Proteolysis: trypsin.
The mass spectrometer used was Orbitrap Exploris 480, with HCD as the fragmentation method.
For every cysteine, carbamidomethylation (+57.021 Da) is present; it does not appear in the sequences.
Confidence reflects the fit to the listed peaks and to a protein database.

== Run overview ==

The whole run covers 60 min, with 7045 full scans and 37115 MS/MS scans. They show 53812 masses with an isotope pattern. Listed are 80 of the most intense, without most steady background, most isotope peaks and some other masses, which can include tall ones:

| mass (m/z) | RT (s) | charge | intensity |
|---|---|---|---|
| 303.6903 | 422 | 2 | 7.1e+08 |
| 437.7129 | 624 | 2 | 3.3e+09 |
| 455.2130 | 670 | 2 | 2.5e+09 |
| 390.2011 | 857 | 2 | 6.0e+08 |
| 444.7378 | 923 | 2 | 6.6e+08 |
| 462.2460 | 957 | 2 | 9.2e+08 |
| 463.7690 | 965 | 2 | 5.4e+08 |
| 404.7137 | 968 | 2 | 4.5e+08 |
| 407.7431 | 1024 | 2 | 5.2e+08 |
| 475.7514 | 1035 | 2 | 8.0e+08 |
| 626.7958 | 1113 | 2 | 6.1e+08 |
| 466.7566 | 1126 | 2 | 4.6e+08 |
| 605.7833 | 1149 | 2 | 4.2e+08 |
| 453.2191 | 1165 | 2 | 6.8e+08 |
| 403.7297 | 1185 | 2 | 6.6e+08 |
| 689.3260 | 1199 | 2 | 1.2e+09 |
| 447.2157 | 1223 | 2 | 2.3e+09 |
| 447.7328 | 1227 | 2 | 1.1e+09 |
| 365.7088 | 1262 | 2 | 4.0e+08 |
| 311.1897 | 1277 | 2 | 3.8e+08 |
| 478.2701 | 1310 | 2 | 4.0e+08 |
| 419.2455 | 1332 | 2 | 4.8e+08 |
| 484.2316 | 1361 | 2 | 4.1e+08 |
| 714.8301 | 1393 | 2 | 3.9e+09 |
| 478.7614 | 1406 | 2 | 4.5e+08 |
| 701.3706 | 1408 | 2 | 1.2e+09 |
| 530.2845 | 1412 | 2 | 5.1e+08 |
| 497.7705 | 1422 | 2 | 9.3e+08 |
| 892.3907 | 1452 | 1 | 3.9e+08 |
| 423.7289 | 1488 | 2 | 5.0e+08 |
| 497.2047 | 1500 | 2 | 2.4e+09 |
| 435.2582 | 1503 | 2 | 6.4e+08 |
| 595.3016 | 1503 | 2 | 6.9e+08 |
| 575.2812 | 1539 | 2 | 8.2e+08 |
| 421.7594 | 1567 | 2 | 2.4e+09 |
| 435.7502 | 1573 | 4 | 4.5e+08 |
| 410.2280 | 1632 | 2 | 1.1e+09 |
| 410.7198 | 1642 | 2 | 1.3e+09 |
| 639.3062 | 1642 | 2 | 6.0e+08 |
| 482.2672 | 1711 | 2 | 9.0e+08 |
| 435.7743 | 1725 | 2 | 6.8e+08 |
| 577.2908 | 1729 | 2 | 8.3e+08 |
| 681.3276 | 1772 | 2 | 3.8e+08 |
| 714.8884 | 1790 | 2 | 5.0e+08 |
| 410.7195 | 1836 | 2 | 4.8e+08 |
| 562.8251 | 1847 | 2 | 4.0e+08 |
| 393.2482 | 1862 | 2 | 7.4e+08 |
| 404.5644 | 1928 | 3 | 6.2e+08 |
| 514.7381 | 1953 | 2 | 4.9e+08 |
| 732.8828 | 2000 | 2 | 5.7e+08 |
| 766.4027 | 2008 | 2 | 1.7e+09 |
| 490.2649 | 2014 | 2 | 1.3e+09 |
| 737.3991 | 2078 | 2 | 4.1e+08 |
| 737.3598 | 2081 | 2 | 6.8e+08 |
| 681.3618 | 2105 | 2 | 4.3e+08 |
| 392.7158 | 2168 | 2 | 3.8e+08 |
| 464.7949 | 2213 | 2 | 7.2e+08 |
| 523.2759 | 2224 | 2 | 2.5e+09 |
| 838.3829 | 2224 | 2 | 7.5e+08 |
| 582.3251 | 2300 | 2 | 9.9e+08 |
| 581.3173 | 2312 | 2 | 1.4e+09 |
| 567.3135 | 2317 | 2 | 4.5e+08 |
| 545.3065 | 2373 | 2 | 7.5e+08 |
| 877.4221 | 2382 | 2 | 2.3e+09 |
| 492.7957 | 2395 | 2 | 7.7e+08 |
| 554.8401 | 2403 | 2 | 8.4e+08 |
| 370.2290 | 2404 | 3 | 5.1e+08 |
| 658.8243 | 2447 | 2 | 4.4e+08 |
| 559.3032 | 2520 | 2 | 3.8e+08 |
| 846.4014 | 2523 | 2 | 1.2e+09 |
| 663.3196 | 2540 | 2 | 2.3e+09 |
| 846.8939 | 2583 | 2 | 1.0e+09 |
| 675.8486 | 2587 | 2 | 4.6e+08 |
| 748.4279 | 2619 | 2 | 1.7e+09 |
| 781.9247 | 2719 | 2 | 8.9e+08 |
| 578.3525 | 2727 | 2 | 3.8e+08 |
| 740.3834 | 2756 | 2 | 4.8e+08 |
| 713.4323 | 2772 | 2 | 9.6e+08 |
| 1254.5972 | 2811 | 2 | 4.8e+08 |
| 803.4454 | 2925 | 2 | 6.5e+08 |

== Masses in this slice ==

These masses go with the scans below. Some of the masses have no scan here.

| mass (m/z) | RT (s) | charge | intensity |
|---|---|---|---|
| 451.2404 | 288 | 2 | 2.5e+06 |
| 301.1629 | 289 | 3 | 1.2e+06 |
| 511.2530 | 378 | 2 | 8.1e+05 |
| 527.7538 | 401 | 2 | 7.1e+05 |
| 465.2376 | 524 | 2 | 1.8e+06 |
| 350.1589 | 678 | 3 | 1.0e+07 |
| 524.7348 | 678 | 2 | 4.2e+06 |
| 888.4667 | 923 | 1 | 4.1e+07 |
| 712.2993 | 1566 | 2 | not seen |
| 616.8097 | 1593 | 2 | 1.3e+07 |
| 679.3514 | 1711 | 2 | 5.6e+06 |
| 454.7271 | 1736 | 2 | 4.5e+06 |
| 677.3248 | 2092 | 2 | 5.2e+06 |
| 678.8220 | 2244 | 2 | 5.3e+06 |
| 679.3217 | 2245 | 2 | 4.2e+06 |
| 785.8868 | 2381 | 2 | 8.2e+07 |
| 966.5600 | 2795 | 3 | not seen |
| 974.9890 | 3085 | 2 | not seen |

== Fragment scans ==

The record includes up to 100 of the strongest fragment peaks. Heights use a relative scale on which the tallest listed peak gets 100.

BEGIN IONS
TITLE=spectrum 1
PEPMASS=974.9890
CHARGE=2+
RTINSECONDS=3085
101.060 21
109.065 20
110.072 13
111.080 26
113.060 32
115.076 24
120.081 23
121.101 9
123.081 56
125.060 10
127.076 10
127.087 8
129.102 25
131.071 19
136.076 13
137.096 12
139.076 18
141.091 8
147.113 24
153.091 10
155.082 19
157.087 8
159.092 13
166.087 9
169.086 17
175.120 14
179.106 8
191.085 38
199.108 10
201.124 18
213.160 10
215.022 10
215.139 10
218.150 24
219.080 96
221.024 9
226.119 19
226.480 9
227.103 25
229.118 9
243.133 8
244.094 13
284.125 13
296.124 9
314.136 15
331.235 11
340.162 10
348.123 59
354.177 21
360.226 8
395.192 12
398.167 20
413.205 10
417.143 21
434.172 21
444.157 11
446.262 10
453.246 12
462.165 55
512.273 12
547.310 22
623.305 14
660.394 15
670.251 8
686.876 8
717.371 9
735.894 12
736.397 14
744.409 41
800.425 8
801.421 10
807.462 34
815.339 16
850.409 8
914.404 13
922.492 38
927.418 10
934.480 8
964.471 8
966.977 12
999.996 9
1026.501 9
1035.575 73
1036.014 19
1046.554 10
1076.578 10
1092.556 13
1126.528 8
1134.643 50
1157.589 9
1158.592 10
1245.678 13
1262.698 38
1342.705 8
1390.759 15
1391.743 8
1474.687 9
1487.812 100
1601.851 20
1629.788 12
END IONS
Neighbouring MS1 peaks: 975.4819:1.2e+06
Possible identities:
1) M[Oxidation]AENPQQVLDFLTDLAK	firm, 99%
Labelled peaks:
m/z 147.113: y1
m/z 218.150: y2
m/z 331.235: y3
m/z 446.262: y4
m/z 547.310: y5
m/z 660.394: y6
m/z 807.462: y7
m/z 922.492: y8
m/z 1035.575: y9
m/z 1134.643: y10
m/z 1262.698: y11
m/z 1390.759: y12
m/z 1487.812: y13
m/z 744.409: y13^2+
m/z 1601.851: y14
m/z 219.080: b2
m/z 348.123: b3
m/z 462.165: b4
m/z 815.339: b7
m/z 914.404: b8
m/z 129.102: y1-H2O
m/z 201.124: y2-NH3
m/z 1245.678: y11-NH3
m/z 686.876: y12-H2O^2+
m/z 735.894: y13-NH3^2+
m/z 155.082: b2-CH4SO
m/z 284.125: b3-CH4SO
m/z 398.167: b4-CH4SO
m/z 444.157: b4-H2O
m/z 670.251: b6-NH3
m/z 850.409: b8-CH4SO
m/z 191.085: a2
m/z 434.172: a4
m/z 213.160: internal-VL
m/z 215.139: internal-LT
m/z 226.119: internal-PQ
m/z 229.118: internal-LD
m/z 244.094: internal-EN
m/z 340.162: internal-NPQ
m/z 354.177: internal-PQQ
m/z 453.246: internal-PQQV
m/z 120.081: imm(F)
m/z 736.397: y13-NH3^2+ 13C

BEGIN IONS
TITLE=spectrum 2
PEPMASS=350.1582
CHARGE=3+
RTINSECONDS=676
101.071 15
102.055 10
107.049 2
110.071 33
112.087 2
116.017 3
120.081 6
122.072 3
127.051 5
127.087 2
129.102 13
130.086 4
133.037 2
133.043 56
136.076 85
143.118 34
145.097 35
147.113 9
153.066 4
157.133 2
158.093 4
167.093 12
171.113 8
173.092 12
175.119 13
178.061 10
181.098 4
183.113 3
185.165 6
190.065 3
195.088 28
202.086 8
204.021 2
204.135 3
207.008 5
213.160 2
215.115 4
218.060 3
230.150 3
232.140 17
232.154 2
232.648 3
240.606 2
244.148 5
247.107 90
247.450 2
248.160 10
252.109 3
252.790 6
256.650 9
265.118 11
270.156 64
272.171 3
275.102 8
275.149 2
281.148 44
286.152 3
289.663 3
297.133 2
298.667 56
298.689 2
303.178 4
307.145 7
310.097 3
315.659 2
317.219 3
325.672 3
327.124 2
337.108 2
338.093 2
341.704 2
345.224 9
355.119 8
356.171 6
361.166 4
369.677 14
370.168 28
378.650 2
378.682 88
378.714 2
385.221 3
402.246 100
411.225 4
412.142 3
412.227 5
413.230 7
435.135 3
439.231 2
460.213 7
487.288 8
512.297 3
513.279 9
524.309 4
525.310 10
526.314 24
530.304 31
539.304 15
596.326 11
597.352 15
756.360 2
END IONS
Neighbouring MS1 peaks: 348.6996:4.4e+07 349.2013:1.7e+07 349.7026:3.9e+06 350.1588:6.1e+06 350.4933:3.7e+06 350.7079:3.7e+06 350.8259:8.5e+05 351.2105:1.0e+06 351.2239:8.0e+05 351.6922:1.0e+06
Possible identities:
1) EYCGHGIGR	firm, 99%
Labelled peaks:
m/z 175.119: y1
m/z 232.140: y2
m/z 345.224: y3
m/z 402.246: y4
m/z 539.304: y5
m/z 270.156: y5^2+
m/z 596.326: y6
m/z 298.667: y6^2+
m/z 756.360: y7
m/z 378.682: y7^2+
m/z 252.790: y7^3+
m/z 460.213: y8^2+
m/z 307.145: y8^3+
m/z 158.093: y1-NH3
m/z 215.115: y2-NH3
m/z 385.221: y4-NH3
m/z 370.168: y7-NH3^2+
m/z 275.102: b2-H2O
m/z 435.135: b3-H2O
m/z 102.055: a1
m/z 265.118: a2
m/z 143.118: internal-GI-CO
m/z 167.093: internal-GH-CO
m/z 171.113: internal-GI
m/z 190.065: internal-CG-CO
m/z 195.088: internal-GH
m/z 218.060: internal-CG
m/z 252.109: internal-GHG
m/z 355.119: internal-CGH
m/z 412.142: internal-CGHG
m/z 110.071: imm(H)
m/z 112.087: imm(R-NH3)
m/z 133.043: imm(C(cam))
m/z 136.076: imm(Y)

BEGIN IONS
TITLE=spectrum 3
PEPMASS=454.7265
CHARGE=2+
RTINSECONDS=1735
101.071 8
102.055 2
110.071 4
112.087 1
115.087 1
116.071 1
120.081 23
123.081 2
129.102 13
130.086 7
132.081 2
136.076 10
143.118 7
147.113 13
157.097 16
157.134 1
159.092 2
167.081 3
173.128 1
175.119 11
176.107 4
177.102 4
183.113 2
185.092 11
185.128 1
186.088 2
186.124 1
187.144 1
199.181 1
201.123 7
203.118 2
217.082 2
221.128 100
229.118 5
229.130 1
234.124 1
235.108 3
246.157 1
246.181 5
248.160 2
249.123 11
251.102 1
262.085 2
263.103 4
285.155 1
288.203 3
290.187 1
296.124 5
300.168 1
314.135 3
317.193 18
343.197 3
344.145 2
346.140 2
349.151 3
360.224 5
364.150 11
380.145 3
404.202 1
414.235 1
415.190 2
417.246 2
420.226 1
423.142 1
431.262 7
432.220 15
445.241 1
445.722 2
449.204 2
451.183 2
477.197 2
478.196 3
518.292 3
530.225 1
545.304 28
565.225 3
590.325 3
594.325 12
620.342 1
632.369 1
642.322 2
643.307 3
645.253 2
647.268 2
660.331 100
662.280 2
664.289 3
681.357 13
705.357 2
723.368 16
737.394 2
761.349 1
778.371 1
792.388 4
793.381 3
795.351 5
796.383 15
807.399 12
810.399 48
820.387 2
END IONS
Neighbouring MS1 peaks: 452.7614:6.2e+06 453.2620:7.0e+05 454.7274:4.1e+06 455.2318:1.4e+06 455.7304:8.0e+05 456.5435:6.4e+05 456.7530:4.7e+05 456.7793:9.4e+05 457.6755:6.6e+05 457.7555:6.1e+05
Possible identities:
1) TFDLDAAR	firm, 99%
Labelled peaks:
m/z 175.119: y1
m/z 246.157: y2
m/z 317.193: y3
m/z 432.220: y4
m/z 545.304: y5
m/z 660.331: y6
m/z 807.399: y7
m/z 404.202: y7^2+
m/z 249.123: b2
m/z 364.150: b3
m/z 229.130: y2-NH3
m/z 300.168: y3-NH3
m/z 415.190: y4-NH3
m/z 642.322: y6-H2O
m/z 643.307: y6-NH3
m/z 346.140: b3-H2O
m/z 221.128: a2
m/z 445.722: precursor-H2O^2+
m/z 201.123: internal-DL-CO
m/z 229.118: internal-DL
m/z 235.108: internal-FD-CO
m/z 263.103: internal-FD
m/z 344.145: internal-DLD
m/z 112.087: imm(R-NH3)
m/z 120.081: imm(F)

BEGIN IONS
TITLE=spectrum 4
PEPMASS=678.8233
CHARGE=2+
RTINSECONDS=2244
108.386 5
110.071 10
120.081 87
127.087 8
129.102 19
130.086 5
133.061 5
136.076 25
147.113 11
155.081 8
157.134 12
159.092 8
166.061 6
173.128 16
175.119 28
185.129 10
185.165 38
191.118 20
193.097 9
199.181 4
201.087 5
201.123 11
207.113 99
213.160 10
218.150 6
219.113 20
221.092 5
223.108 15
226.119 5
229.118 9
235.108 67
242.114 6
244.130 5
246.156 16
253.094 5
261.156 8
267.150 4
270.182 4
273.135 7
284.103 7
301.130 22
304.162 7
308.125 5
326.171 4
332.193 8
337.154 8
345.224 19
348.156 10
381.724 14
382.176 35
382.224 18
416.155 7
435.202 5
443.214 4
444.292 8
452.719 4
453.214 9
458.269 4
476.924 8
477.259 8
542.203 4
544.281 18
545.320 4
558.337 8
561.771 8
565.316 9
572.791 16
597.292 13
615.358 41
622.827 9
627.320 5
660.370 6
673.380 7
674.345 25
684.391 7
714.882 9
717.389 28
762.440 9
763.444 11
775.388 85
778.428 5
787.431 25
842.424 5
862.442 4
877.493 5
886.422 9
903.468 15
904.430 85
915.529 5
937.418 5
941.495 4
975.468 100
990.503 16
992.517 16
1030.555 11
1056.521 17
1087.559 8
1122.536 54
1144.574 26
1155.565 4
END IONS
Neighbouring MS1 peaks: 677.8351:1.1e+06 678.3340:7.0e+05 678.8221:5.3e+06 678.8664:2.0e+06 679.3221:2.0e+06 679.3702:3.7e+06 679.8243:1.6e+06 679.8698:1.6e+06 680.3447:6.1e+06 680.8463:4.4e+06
Possible identities:
1) SFFAECGNVVAR	firm, 99%
Labelled peaks:
m/z 175.119: y1
m/z 246.156: y2
m/z 345.224: y3
m/z 444.292: y4
m/z 558.337: y5
m/z 615.358: y6
m/z 775.388: y7
m/z 904.430: y8
m/z 452.719: y8^2+
m/z 975.468: y9
m/z 1122.536: y10
m/z 561.771: y10^2+
m/z 235.108: b2
m/z 382.176: b3
m/z 453.214: b4
m/z 886.422: y8-H2O
m/z 435.202: b4-H2O
m/z 207.113: a2
m/z 191.118: internal-FA-CO
m/z 201.087: internal-AE
m/z 219.113: internal-FA
m/z 270.182: internal-VVA
m/z 348.156: internal-FAE
m/z 120.081: imm(F)

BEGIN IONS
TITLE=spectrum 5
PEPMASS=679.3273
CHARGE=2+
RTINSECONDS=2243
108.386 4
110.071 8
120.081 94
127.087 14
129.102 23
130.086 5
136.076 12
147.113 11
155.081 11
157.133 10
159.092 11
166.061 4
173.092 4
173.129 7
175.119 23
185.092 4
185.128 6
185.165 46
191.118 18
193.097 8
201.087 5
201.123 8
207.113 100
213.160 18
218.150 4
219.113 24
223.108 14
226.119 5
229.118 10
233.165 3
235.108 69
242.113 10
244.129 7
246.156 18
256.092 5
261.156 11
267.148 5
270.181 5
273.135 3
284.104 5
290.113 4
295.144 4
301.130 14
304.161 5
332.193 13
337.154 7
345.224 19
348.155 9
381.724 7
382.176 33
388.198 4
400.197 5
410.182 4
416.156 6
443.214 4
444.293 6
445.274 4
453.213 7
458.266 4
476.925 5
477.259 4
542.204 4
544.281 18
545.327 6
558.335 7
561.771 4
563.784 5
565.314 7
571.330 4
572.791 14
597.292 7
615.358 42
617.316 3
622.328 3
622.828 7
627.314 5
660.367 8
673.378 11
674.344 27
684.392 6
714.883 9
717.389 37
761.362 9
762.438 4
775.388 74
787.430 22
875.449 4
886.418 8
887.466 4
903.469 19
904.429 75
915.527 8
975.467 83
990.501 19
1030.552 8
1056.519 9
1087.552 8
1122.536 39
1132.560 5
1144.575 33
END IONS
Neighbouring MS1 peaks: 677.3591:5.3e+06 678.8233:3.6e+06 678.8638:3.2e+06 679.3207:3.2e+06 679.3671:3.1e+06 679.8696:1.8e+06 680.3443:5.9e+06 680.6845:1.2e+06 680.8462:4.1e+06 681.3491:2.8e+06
Possible identities:
1) SFFAECGNVVAR isolated at M+1	good, 90%
Labelled peaks:
m/z 175.119: y1
m/z 246.156: y2
m/z 345.224: y3
m/z 444.293: y4
m/z 558.335: y5
m/z 615.358: y6
m/z 775.388: y7
m/z 388.198: y7^2+
m/z 904.429: y8
m/z 975.467: y9
m/z 1122.536: y10
m/z 561.771: y10^2+
m/z 235.108: b2
m/z 382.176: b3
m/z 453.213: b4
m/z 886.418: y8-H2O
m/z 207.113: a2
m/z 173.092: internal-AE-CO
m/z 191.118: internal-FA-CO
m/z 201.087: internal-AE
m/z 219.113: internal-FA
m/z 267.148: internal-FF-CO
m/z 270.181: internal-VVA
m/z 295.144: internal-FF
m/z 348.155: internal-FAE
m/z 120.081: imm(F)

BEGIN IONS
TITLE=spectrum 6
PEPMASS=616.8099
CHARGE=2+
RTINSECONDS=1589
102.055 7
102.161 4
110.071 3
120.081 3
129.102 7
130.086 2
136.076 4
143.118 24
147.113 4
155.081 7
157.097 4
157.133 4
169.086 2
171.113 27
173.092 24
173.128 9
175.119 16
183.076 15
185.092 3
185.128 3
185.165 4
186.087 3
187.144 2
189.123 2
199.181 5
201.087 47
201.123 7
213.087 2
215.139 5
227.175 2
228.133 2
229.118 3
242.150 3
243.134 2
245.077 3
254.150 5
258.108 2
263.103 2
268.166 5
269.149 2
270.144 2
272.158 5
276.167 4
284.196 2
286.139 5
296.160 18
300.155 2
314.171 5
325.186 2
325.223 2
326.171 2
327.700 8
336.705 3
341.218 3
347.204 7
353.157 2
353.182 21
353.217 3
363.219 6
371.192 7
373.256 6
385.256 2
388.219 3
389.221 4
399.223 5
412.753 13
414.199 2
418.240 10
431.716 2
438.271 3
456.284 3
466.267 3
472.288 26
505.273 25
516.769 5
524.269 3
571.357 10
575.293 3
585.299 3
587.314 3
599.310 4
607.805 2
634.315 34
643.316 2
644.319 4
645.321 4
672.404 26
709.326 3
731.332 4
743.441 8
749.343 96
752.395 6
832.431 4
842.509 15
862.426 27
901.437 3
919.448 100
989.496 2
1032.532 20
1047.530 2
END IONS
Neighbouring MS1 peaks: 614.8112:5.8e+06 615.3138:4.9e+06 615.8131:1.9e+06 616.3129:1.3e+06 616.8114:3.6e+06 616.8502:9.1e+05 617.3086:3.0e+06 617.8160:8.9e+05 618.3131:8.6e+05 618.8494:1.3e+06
Possible identities:
1) EALGLDESAATR	firm, 99%
Labelled peaks:
m/z 175.119: y1
m/z 276.167: y2
m/z 347.204: y3
m/z 418.240: y4
m/z 505.273: y5
m/z 634.315: y6
m/z 749.343: y7
m/z 862.426: y8
m/z 431.716: y8^2+
m/z 919.448: y9
m/z 1032.532: y10
m/z 516.769: y10^2+
m/z 201.087: b2
m/z 314.171: b3
m/z 371.192: b4
m/z 731.332: y7-H2O
m/z 901.437: y9-H2O
m/z 183.076: b2-H2O
m/z 296.160: b3-H2O
m/z 353.182: b4-H2O
m/z 466.267: b5-H2O
m/z 102.055: a1
m/z 173.092: a2
m/z 607.805: precursor-H2O^2+
m/z 143.118: internal-LG-CO
m/z 157.133: internal-AL-CO
m/z 171.113: internal-LG
m/z 185.128: internal-AL
m/z 201.123: internal-LD-CO
m/z 229.118: internal-LD
m/z 242.150: internal-ALG
m/z 245.077: internal-DE
m/z 284.196: internal-LGL
m/z 286.139: internal-GLD
m/z 399.223: internal-LGLD

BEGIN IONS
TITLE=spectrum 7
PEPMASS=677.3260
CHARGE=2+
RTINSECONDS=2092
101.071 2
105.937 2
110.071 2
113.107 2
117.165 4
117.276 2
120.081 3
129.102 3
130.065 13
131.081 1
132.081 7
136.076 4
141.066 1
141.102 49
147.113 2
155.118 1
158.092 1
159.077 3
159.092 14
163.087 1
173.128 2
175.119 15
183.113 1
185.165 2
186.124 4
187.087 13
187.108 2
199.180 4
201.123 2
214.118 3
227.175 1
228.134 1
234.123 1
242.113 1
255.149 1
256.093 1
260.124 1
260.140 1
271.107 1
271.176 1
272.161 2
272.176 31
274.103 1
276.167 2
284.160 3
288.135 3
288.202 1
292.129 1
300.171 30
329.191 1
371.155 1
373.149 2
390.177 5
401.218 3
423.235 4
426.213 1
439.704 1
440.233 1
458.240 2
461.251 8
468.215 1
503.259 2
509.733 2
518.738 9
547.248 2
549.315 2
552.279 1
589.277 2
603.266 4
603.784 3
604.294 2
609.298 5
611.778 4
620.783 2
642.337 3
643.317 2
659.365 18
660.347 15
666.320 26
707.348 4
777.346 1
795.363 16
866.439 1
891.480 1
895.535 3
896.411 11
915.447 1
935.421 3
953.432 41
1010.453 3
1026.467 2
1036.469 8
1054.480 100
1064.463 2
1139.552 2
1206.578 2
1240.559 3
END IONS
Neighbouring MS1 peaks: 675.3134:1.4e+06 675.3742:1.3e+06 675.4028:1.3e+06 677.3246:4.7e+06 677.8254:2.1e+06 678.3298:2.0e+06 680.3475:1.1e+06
Possible identities:
1) LWTGTEGGEFTR	firm, 99%
Labelled peaks:
m/z 175.119: y1
m/z 276.167: y2
m/z 423.235: y3
m/z 552.279: y4
m/z 609.298: y5
m/z 666.320: y6
m/z 795.363: y7
m/z 896.411: y8
m/z 953.432: y9
m/z 1054.480: y10
m/z 1240.559: y11
m/z 620.783: y11^2+
m/z 300.171: b2
m/z 401.218: b3
m/z 458.240: b4
m/z 158.092: y1-NH3
m/z 777.346: y7-H2O
m/z 439.704: y8-H2O^2+
m/z 935.421: y9-H2O
m/z 468.215: y9-H2O^2+
m/z 1036.469: y10-H2O
m/z 518.738: y10-H2O^2+
m/z 611.778: y11-H2O^2+
m/z 440.233: b4-H2O
m/z 272.176: a2
m/z 131.081: internal-TG-CO
m/z 141.066: internal-TG-H2O
m/z 159.077: internal-TG
m/z 242.113: internal-TGT-H2O
m/z 260.124: internal-TGT
m/z 260.140: internal-WT-CO
m/z 288.135: internal-WT
m/z 120.081: imm(F)
m/z 159.092: imm(W)

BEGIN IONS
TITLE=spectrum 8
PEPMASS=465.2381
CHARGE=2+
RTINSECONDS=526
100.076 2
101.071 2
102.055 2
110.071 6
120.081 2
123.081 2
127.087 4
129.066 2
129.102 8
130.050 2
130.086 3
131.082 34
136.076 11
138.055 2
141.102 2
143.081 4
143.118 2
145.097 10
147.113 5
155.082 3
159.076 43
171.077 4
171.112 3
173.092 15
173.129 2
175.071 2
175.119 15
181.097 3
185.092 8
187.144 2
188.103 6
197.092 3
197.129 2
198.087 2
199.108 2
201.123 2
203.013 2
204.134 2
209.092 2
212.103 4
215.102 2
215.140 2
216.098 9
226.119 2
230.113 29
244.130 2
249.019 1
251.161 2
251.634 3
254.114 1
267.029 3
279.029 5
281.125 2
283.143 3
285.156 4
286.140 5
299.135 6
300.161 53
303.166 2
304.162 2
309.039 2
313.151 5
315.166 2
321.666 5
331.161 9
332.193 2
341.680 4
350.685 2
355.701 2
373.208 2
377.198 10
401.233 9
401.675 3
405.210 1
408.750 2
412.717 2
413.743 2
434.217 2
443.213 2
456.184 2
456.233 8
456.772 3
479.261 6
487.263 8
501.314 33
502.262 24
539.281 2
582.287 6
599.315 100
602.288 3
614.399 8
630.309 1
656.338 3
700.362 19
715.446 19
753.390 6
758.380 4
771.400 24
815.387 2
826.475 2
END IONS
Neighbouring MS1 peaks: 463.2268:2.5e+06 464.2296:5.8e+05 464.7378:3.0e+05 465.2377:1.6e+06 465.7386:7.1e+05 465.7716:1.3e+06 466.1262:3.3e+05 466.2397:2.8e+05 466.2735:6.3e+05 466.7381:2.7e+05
Possible identities:
1) SAATPPTER	firm, 99%
Labelled peaks:
m/z 175.119: y1
m/z 304.162: y2
m/z 405.210: y3
m/z 502.262: y4
m/z 251.634: y4^2+
m/z 599.315: y5
m/z 300.161: y5^2+
m/z 700.362: y6
m/z 350.685: y6^2+
m/z 771.400: y7
m/z 159.076: b2
m/z 230.113: b3
m/z 331.161: b4
m/z 582.287: y5-NH3
m/z 341.680: y6-H2O^2+
m/z 753.390: y7-H2O
m/z 377.198: y7-H2O^2+
m/z 412.717: y8-H2O^2+
m/z 212.103: b3-H2O
m/z 313.151: b4-H2O
m/z 131.082: a2
m/z 303.166: a4
m/z 456.233: precursor-H2O^2+
m/z 143.081: internal-AA
m/z 145.097: internal-AT-CO
m/z 155.082: internal-AT-H2O
m/z 171.112: internal-TP-CO
m/z 173.092: internal-AT
m/z 181.097: internal-TP-H2O
m/z 199.108: internal-TP
m/z 226.119: internal-AAT-H2O
m/z 244.130: internal-AAT
m/z 102.055: imm(E)

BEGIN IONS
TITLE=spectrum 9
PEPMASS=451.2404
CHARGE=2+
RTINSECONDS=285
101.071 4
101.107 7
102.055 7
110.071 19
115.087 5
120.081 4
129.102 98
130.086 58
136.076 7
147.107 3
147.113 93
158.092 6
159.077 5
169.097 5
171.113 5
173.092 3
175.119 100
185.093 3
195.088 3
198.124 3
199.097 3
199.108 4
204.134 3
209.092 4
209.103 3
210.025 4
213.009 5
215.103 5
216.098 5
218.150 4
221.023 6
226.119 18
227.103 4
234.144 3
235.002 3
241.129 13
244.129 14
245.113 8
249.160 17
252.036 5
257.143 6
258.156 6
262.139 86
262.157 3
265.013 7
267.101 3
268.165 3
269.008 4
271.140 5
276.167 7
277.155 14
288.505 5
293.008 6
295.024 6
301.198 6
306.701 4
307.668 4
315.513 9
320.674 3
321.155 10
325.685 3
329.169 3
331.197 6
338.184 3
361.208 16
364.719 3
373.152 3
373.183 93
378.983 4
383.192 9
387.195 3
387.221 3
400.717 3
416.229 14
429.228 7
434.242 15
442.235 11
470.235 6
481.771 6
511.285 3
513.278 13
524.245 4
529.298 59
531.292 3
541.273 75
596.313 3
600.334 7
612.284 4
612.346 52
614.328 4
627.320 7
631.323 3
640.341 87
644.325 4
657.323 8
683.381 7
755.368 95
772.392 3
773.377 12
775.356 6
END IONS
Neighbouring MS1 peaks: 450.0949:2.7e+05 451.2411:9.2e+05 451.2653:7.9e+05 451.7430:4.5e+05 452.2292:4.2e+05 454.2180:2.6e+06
Possible identities:
1) TRDPAVDK	firm, 99%
Labelled peaks:
m/z 147.113: y1
m/z 262.139: y2
m/z 361.208: y3
m/z 529.298: y5
m/z 644.325: y6
m/z 400.717: y7^2+
m/z 258.156: b2
m/z 373.183: b3
m/z 470.235: b4
m/z 541.273: b5
m/z 271.140: b5^2+
m/z 640.341: b6
m/z 320.674: b6^2+
m/z 755.368: b7
m/z 129.102: y1-H2O
m/z 130.086: y1-NH3
m/z 244.129: y2-H2O
m/z 245.113: y2-NH3
m/z 511.285: y5-H2O
m/z 241.129: b2-NH3
m/z 524.245: b5-NH3
m/z 513.278: a5
m/z 612.346: a6
m/z 442.235: precursor-H2O^2+
m/z 169.097: internal-PA
m/z 171.113: internal-AV
m/z 215.103: internal-VD
m/z 268.165: internal-PAV
m/z 383.192: internal-DPAV
m/z 101.107: imm(K)

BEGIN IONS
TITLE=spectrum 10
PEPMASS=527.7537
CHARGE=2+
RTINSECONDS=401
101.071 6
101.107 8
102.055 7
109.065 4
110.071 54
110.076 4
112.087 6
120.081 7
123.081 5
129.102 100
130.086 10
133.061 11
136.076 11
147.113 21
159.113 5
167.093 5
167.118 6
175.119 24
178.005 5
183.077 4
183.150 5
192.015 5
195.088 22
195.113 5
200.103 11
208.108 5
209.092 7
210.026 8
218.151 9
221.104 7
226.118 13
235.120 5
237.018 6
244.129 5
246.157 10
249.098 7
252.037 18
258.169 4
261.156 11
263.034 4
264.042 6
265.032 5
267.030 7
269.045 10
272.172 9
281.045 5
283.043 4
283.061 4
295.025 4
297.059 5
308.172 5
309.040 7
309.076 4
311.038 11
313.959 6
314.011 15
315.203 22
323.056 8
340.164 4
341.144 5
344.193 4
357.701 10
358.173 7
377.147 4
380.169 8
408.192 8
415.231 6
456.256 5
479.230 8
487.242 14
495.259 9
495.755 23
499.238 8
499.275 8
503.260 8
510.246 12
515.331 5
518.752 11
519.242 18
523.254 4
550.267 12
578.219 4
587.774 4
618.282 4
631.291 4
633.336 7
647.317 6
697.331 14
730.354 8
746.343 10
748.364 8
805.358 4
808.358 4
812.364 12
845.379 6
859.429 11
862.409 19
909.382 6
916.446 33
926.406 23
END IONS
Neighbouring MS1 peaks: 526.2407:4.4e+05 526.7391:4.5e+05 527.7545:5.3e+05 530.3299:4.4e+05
Possible identities:
1) KNDFAAM[Oxidation]NK	firm, 99%
Labelled peaks:
m/z 147.113: y1
m/z 261.156: y2
m/z 408.192: y3
m/z 479.230: y4
m/z 550.267: y5
m/z 697.331: y6
m/z 812.364: y7
m/z 926.406: y8
m/z 358.173: b3
m/z 647.317: b6
m/z 129.102: y1-H2O
m/z 130.086: y1-NH3
m/z 244.129: y2-NH3
m/z 344.193: y3-CH4SO
m/z 415.231: y4-CH4SO
m/z 633.336: y6-CH4SO
m/z 748.364: y7-CH4SO
m/z 862.409: y8-CH4SO
m/z 909.382: y8-NH3
m/z 226.118: b2-NH3
m/z 340.164: b3-H2O
m/z 341.144: b3-NH3
m/z 730.354: b7-CH4SO
m/z 101.107: a1
m/z 495.755: precursor-CH4SO^2+
m/z 518.752: precursor-H2O^2+
m/z 519.242: precursor-NH3^2+
m/z 377.147: internal-NDF
m/z 120.081: imm(F)

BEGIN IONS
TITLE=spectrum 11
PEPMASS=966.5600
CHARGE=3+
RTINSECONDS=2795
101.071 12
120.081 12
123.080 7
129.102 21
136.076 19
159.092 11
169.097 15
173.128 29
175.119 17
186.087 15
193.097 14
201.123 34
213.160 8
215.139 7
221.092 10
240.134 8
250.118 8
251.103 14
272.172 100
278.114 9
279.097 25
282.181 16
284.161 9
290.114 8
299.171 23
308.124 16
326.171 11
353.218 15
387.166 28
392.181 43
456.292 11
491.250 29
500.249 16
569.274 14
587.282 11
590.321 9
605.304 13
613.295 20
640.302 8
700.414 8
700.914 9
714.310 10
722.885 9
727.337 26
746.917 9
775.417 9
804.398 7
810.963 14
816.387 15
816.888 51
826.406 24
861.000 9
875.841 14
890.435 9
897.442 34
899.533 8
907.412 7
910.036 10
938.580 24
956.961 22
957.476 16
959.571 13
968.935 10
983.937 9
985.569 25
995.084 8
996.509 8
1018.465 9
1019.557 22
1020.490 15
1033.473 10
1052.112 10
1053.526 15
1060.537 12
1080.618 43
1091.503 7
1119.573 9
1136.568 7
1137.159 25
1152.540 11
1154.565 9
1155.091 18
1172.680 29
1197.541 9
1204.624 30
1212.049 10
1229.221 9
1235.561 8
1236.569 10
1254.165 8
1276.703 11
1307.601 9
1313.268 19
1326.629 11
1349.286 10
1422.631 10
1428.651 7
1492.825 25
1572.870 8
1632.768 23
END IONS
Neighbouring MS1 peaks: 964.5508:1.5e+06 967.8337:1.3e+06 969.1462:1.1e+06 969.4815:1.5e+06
Possible identities:
1) TVAPALALGNAVVVKPNQNTPVVGGGLIAR isolated at M+1	good, 90%
Labelled peaks:
m/z 175.119: y1
m/z 938.580: y10
m/z 1492.825: y15
m/z 746.917: y15^2+
m/z 810.963: y16^2+
m/z 910.036: y18^2+
m/z 959.571: y19^2+
m/z 995.084: y20^2+
m/z 1052.112: y21^2+
m/z 1080.618: y22^2+
m/z 1137.159: y23^2+
m/z 1172.680: y24^2+
m/z 1229.221: y25^2+
m/z 1313.268: y27^2+
m/z 875.841: y27^3+
m/z 201.123: b2
m/z 173.128: a2
m/z 240.134: internal-APA
m/z 282.181: internal-PAL
m/z 353.218: internal-APAL
m/z 101.071: imm(Q)

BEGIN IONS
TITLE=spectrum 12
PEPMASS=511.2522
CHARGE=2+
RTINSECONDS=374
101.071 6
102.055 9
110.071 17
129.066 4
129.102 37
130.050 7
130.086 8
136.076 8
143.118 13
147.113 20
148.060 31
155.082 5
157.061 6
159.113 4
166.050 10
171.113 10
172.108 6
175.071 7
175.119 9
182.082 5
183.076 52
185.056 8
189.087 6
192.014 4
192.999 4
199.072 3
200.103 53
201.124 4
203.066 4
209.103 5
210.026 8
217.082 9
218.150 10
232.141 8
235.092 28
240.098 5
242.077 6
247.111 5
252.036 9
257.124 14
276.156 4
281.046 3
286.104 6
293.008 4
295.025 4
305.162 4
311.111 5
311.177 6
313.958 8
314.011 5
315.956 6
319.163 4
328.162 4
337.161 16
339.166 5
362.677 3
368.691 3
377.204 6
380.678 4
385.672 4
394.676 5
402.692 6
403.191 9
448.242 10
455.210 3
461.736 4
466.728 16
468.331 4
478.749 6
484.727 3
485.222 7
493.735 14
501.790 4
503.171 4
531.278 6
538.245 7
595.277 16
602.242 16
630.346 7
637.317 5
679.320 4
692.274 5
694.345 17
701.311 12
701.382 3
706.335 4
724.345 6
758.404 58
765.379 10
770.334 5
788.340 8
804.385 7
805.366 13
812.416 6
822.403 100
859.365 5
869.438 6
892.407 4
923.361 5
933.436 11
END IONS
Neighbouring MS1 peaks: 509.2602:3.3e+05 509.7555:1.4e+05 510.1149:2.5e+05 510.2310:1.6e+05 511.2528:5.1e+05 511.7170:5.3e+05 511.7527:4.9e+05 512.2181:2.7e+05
Possible identities:
1) AQGAVM[Oxidation]ATEK	firm, 99%
Labelled peaks:
m/z 147.113: y1
m/z 276.156: y2
m/z 377.204: y3
m/z 448.242: y4
m/z 595.277: y5
m/z 694.345: y6
m/z 765.379: y7
m/z 822.403: y8
m/z 200.103: b2
m/z 257.124: b3
m/z 328.162: b4
m/z 129.102: y1-H2O
m/z 130.086: y1-NH3
m/z 531.278: y5-CH4SO
m/z 630.346: y6-CH4SO
m/z 339.166: y6-NH3^2+
m/z 701.382: y7-CH4SO
m/z 758.404: y8-CH4SO
m/z 804.385: y8-H2O
m/z 403.191: y8-NH3^2+
m/z 933.436: y9-NH3
m/z 466.728: y9-H2O^2+
m/z 183.076: b2-NH3
m/z 240.098: b3-NH3
m/z 172.108: a2
m/z 101.071: imm(Q)
m/z 102.055: imm(E)

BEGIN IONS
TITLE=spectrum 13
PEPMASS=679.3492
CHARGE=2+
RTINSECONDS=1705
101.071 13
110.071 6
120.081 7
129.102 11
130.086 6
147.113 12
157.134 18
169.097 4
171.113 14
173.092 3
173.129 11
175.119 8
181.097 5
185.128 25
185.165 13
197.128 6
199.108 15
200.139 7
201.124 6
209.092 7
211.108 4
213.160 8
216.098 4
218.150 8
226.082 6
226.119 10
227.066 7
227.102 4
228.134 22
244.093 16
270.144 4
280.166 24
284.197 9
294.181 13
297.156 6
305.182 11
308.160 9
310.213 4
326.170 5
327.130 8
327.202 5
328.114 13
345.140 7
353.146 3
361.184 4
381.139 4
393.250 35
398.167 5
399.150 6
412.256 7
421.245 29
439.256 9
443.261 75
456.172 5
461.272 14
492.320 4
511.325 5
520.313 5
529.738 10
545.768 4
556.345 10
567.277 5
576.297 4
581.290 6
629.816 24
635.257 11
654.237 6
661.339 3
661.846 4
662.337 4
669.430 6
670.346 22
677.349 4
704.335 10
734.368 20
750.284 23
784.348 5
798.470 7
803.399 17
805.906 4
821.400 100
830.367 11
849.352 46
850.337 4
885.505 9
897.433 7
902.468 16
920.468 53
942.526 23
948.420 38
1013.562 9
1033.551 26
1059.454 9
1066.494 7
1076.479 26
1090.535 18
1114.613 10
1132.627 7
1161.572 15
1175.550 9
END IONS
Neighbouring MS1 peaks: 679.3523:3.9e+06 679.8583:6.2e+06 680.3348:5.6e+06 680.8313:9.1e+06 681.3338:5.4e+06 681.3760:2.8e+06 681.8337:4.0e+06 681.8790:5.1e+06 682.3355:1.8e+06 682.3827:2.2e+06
Possible identities:
1) QDTAGSELLPQAK	firm, 99%
Labelled peaks:
m/z 147.113: y1
m/z 218.150: y2
m/z 443.261: y4
m/z 556.345: y5
m/z 669.430: y6
m/z 798.470: y7
m/z 885.505: y8
m/z 942.526: y9
m/z 1013.562: y10
m/z 1114.613: y11
m/z 244.093: b2
m/z 345.140: b3
m/z 129.102: y1-H2O
m/z 130.086: y1-NH3
m/z 200.139: y2-H2O
m/z 201.124: y2-NH3
m/z 226.082: b2-H2O
m/z 227.066: b2-NH3
m/z 327.130: b3-H2O
m/z 328.114: b3-NH3
m/z 398.167: b4-H2O
m/z 399.150: b4-NH3
m/z 456.172: b5-NH3
m/z 784.348: b8-H2O
m/z 897.433: b9-H2O
m/z 101.071: a1
m/z 216.098: a2
m/z 670.346: precursor-H2O^2+
m/z 297.156: internal-PQA

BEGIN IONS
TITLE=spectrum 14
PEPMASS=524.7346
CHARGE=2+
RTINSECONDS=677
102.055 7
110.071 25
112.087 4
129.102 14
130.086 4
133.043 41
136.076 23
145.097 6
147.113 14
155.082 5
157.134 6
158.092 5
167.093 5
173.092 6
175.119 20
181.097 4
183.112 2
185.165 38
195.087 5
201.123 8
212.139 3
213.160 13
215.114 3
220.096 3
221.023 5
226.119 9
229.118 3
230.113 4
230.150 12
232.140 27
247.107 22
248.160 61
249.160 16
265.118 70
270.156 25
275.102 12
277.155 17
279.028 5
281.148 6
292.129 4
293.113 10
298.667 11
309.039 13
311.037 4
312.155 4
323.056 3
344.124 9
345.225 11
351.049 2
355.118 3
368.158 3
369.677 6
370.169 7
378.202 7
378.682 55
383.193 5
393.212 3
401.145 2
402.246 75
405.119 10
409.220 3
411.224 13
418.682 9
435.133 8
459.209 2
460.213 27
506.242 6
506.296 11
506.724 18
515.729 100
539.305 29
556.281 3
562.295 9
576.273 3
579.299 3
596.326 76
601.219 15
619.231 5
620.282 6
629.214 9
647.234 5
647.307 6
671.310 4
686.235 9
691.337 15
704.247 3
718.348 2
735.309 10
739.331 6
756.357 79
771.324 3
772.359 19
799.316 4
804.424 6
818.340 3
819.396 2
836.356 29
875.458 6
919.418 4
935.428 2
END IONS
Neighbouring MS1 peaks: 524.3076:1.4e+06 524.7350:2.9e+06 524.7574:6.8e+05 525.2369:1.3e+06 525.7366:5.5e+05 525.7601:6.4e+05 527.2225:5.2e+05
The same neutral mass as scan 2, at another charge and at about the same time. Recurring here: that scan's y4, y5, y5^2+, y6, y6^2+, y7, y7^2+ and y8^2+.
Possible identities:
1) EYCGHGIGR	firm, 99%
Labelled peaks:
m/z 175.119: y1
m/z 232.140: y2
m/z 345.225: y3
m/z 402.246: y4
m/z 539.305: y5
m/z 270.156: y5^2+
m/z 596.326: y6
m/z 298.667: y6^2+
m/z 756.357: y7
m/z 378.682: y7^2+
m/z 919.418: y8
m/z 460.213: y8^2+
m/z 293.113: b2
m/z 704.247: b6
m/z 158.092: y1-NH3
m/z 215.114: y2-NH3
m/z 579.299: y6-NH3
m/z 739.331: y7-NH3
m/z 370.169: y7-NH3^2+
m/z 275.102: b2-H2O
m/z 435.133: b3-H2O
m/z 629.214: b5-H2O
m/z 686.235: b6-H2O
m/z 799.316: b7-H2O
m/z 102.055: a1
m/z 265.118: a2
m/z 515.729: precursor-H2O^2+
m/z 167.093: internal-GH-CO
m/z 195.087: internal-GH
m/z 355.118: internal-CGH
m/z 110.071: imm(H)
m/z 112.087: imm(R-NH3)
m/z 133.043: imm(C(cam))
m/z 136.076: imm(Y)
Further peaks fit a co-eluting peptide: ATAIESTAQR/2 at m/z 524.27, with b2 173.092, y5 562.295, y6 691.337, y7 804.424, y8 875.458

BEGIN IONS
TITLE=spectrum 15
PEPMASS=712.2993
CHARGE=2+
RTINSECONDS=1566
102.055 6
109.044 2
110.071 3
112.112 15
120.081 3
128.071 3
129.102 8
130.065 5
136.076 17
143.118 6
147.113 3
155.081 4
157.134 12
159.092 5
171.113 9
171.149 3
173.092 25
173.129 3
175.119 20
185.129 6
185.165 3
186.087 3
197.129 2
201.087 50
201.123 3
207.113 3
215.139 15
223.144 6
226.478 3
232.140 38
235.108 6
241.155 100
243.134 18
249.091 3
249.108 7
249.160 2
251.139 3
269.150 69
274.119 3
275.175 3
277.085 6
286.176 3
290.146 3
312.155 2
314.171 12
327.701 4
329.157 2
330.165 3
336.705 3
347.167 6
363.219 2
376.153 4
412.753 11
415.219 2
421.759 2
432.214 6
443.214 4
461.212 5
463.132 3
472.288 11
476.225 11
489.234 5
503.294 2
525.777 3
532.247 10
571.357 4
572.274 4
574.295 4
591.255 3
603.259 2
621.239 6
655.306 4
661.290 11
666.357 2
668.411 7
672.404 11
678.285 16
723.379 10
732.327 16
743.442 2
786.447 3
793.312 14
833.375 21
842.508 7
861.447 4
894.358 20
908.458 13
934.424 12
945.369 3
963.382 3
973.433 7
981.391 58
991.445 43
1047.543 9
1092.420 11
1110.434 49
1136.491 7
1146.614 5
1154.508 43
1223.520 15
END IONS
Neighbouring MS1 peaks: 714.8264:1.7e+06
Possible identities:
1) AEIESTDSDWDR	firm, 99%
Labelled peaks:
m/z 175.119: y1
m/z 290.146: y2
m/z 476.225: y3
m/z 591.255: y4
m/z 678.285: y5
m/z 793.312: y6
m/z 894.358: y7
m/z 981.391: y8
m/z 1110.434: y9
m/z 1223.520: y10
m/z 201.087: b2
m/z 314.171: b3
m/z 443.214: b4
m/z 963.382: y8-H2O
m/z 1092.420: y9-H2O
m/z 603.259: y10-H2O^2+
m/z 173.092: a2
m/z 286.176: a3
m/z 415.219: a4
m/z 312.155: internal-IES-H2O
m/z 330.165: internal-IES
m/z 102.055: imm(E)
m/z 159.092: imm(W)

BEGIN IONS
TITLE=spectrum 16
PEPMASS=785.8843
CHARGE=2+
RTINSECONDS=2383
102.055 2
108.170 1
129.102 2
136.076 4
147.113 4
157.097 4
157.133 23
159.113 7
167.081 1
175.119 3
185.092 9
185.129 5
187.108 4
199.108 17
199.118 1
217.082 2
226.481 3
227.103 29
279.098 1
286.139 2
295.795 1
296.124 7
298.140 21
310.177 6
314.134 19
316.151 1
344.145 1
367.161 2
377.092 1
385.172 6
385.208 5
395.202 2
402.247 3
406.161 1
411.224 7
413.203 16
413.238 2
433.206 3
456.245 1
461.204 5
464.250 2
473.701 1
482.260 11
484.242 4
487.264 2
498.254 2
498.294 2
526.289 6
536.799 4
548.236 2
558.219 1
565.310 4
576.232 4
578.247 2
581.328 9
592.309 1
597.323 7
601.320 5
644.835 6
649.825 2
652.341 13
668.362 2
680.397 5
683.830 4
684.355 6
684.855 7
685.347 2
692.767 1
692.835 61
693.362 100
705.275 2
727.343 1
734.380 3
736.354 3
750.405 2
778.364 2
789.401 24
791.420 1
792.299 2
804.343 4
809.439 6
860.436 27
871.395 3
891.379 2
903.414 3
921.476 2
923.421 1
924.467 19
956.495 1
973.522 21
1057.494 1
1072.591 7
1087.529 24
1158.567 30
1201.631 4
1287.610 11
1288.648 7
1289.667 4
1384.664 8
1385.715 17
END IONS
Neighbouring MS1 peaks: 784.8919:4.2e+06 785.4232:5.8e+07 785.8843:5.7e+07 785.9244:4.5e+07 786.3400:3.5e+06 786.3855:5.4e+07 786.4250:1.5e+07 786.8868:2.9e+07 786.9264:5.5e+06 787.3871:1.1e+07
Possible identities:
1) VSPEAYDEVVATYK	firm, 99%
Labelled peaks:
m/z 147.113: y1
m/z 310.177: y2
m/z 411.224: y3
m/z 482.260: y4
m/z 581.328: y5
m/z 680.397: y6
m/z 809.439: y7
m/z 924.467: y8
m/z 1087.529: y9
m/z 1158.567: y10
m/z 1287.610: y11
m/z 1384.664: y12
m/z 692.835: y12^2+
m/z 736.354: y13^2+
m/z 187.108: b2
m/z 413.203: b4
m/z 484.242: b5
m/z 891.379: b8
m/z 129.102: y1-H2O
m/z 464.250: y4-H2O
m/z 683.830: y12-H2O^2+
m/z 727.343: y13-H2O^2+
m/z 159.113: a2
m/z 385.208: a4
m/z 456.245: a5
m/z 296.124: internal-SPE-H2O
m/z 298.140: internal-PEA
m/z 314.134: internal-SPE
m/z 344.145: internal-DEV
m/z 385.172: internal-SPEA
m/z 461.204: internal-PEAY
m/z 576.232: internal-PEAYD
m/z 705.275: internal-PEAYDE
m/z 102.055: imm(E)
m/z 136.076: imm(Y)

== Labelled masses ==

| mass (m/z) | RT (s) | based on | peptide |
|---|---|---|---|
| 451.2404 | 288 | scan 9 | TRDPAVDK |
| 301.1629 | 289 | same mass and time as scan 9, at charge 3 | TRDPAVDK |
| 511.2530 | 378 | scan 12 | AQGAVM[Oxidation]ATEK |
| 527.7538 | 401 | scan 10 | KNDFAAM[Oxidation]NK |
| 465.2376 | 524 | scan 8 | SAATPPTER |
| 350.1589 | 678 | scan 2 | EYCGHGIGR |
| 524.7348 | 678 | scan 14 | EYCGHGIGR |
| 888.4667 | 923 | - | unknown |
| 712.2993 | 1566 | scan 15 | AEIESTDSDWDR |
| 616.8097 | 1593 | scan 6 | EALGLDESAATR |
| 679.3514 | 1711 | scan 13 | QDTAGSELLPQAK |
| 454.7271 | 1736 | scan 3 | TFDLDAAR |
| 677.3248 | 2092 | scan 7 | LWTGTEGGEFTR |
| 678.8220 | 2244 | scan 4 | SFFAECGNVVAR |
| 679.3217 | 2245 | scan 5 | SFFAECGNVVAR isolated at M+1 |
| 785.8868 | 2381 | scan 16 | VSPEAYDEVVATYK |
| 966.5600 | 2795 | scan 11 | TVAPALALGNAVVVKPNQNTPVVGGGLIAR isolated at M+1 |
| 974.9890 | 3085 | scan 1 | M[Oxidation]AENPQQVLDFLTDLAK |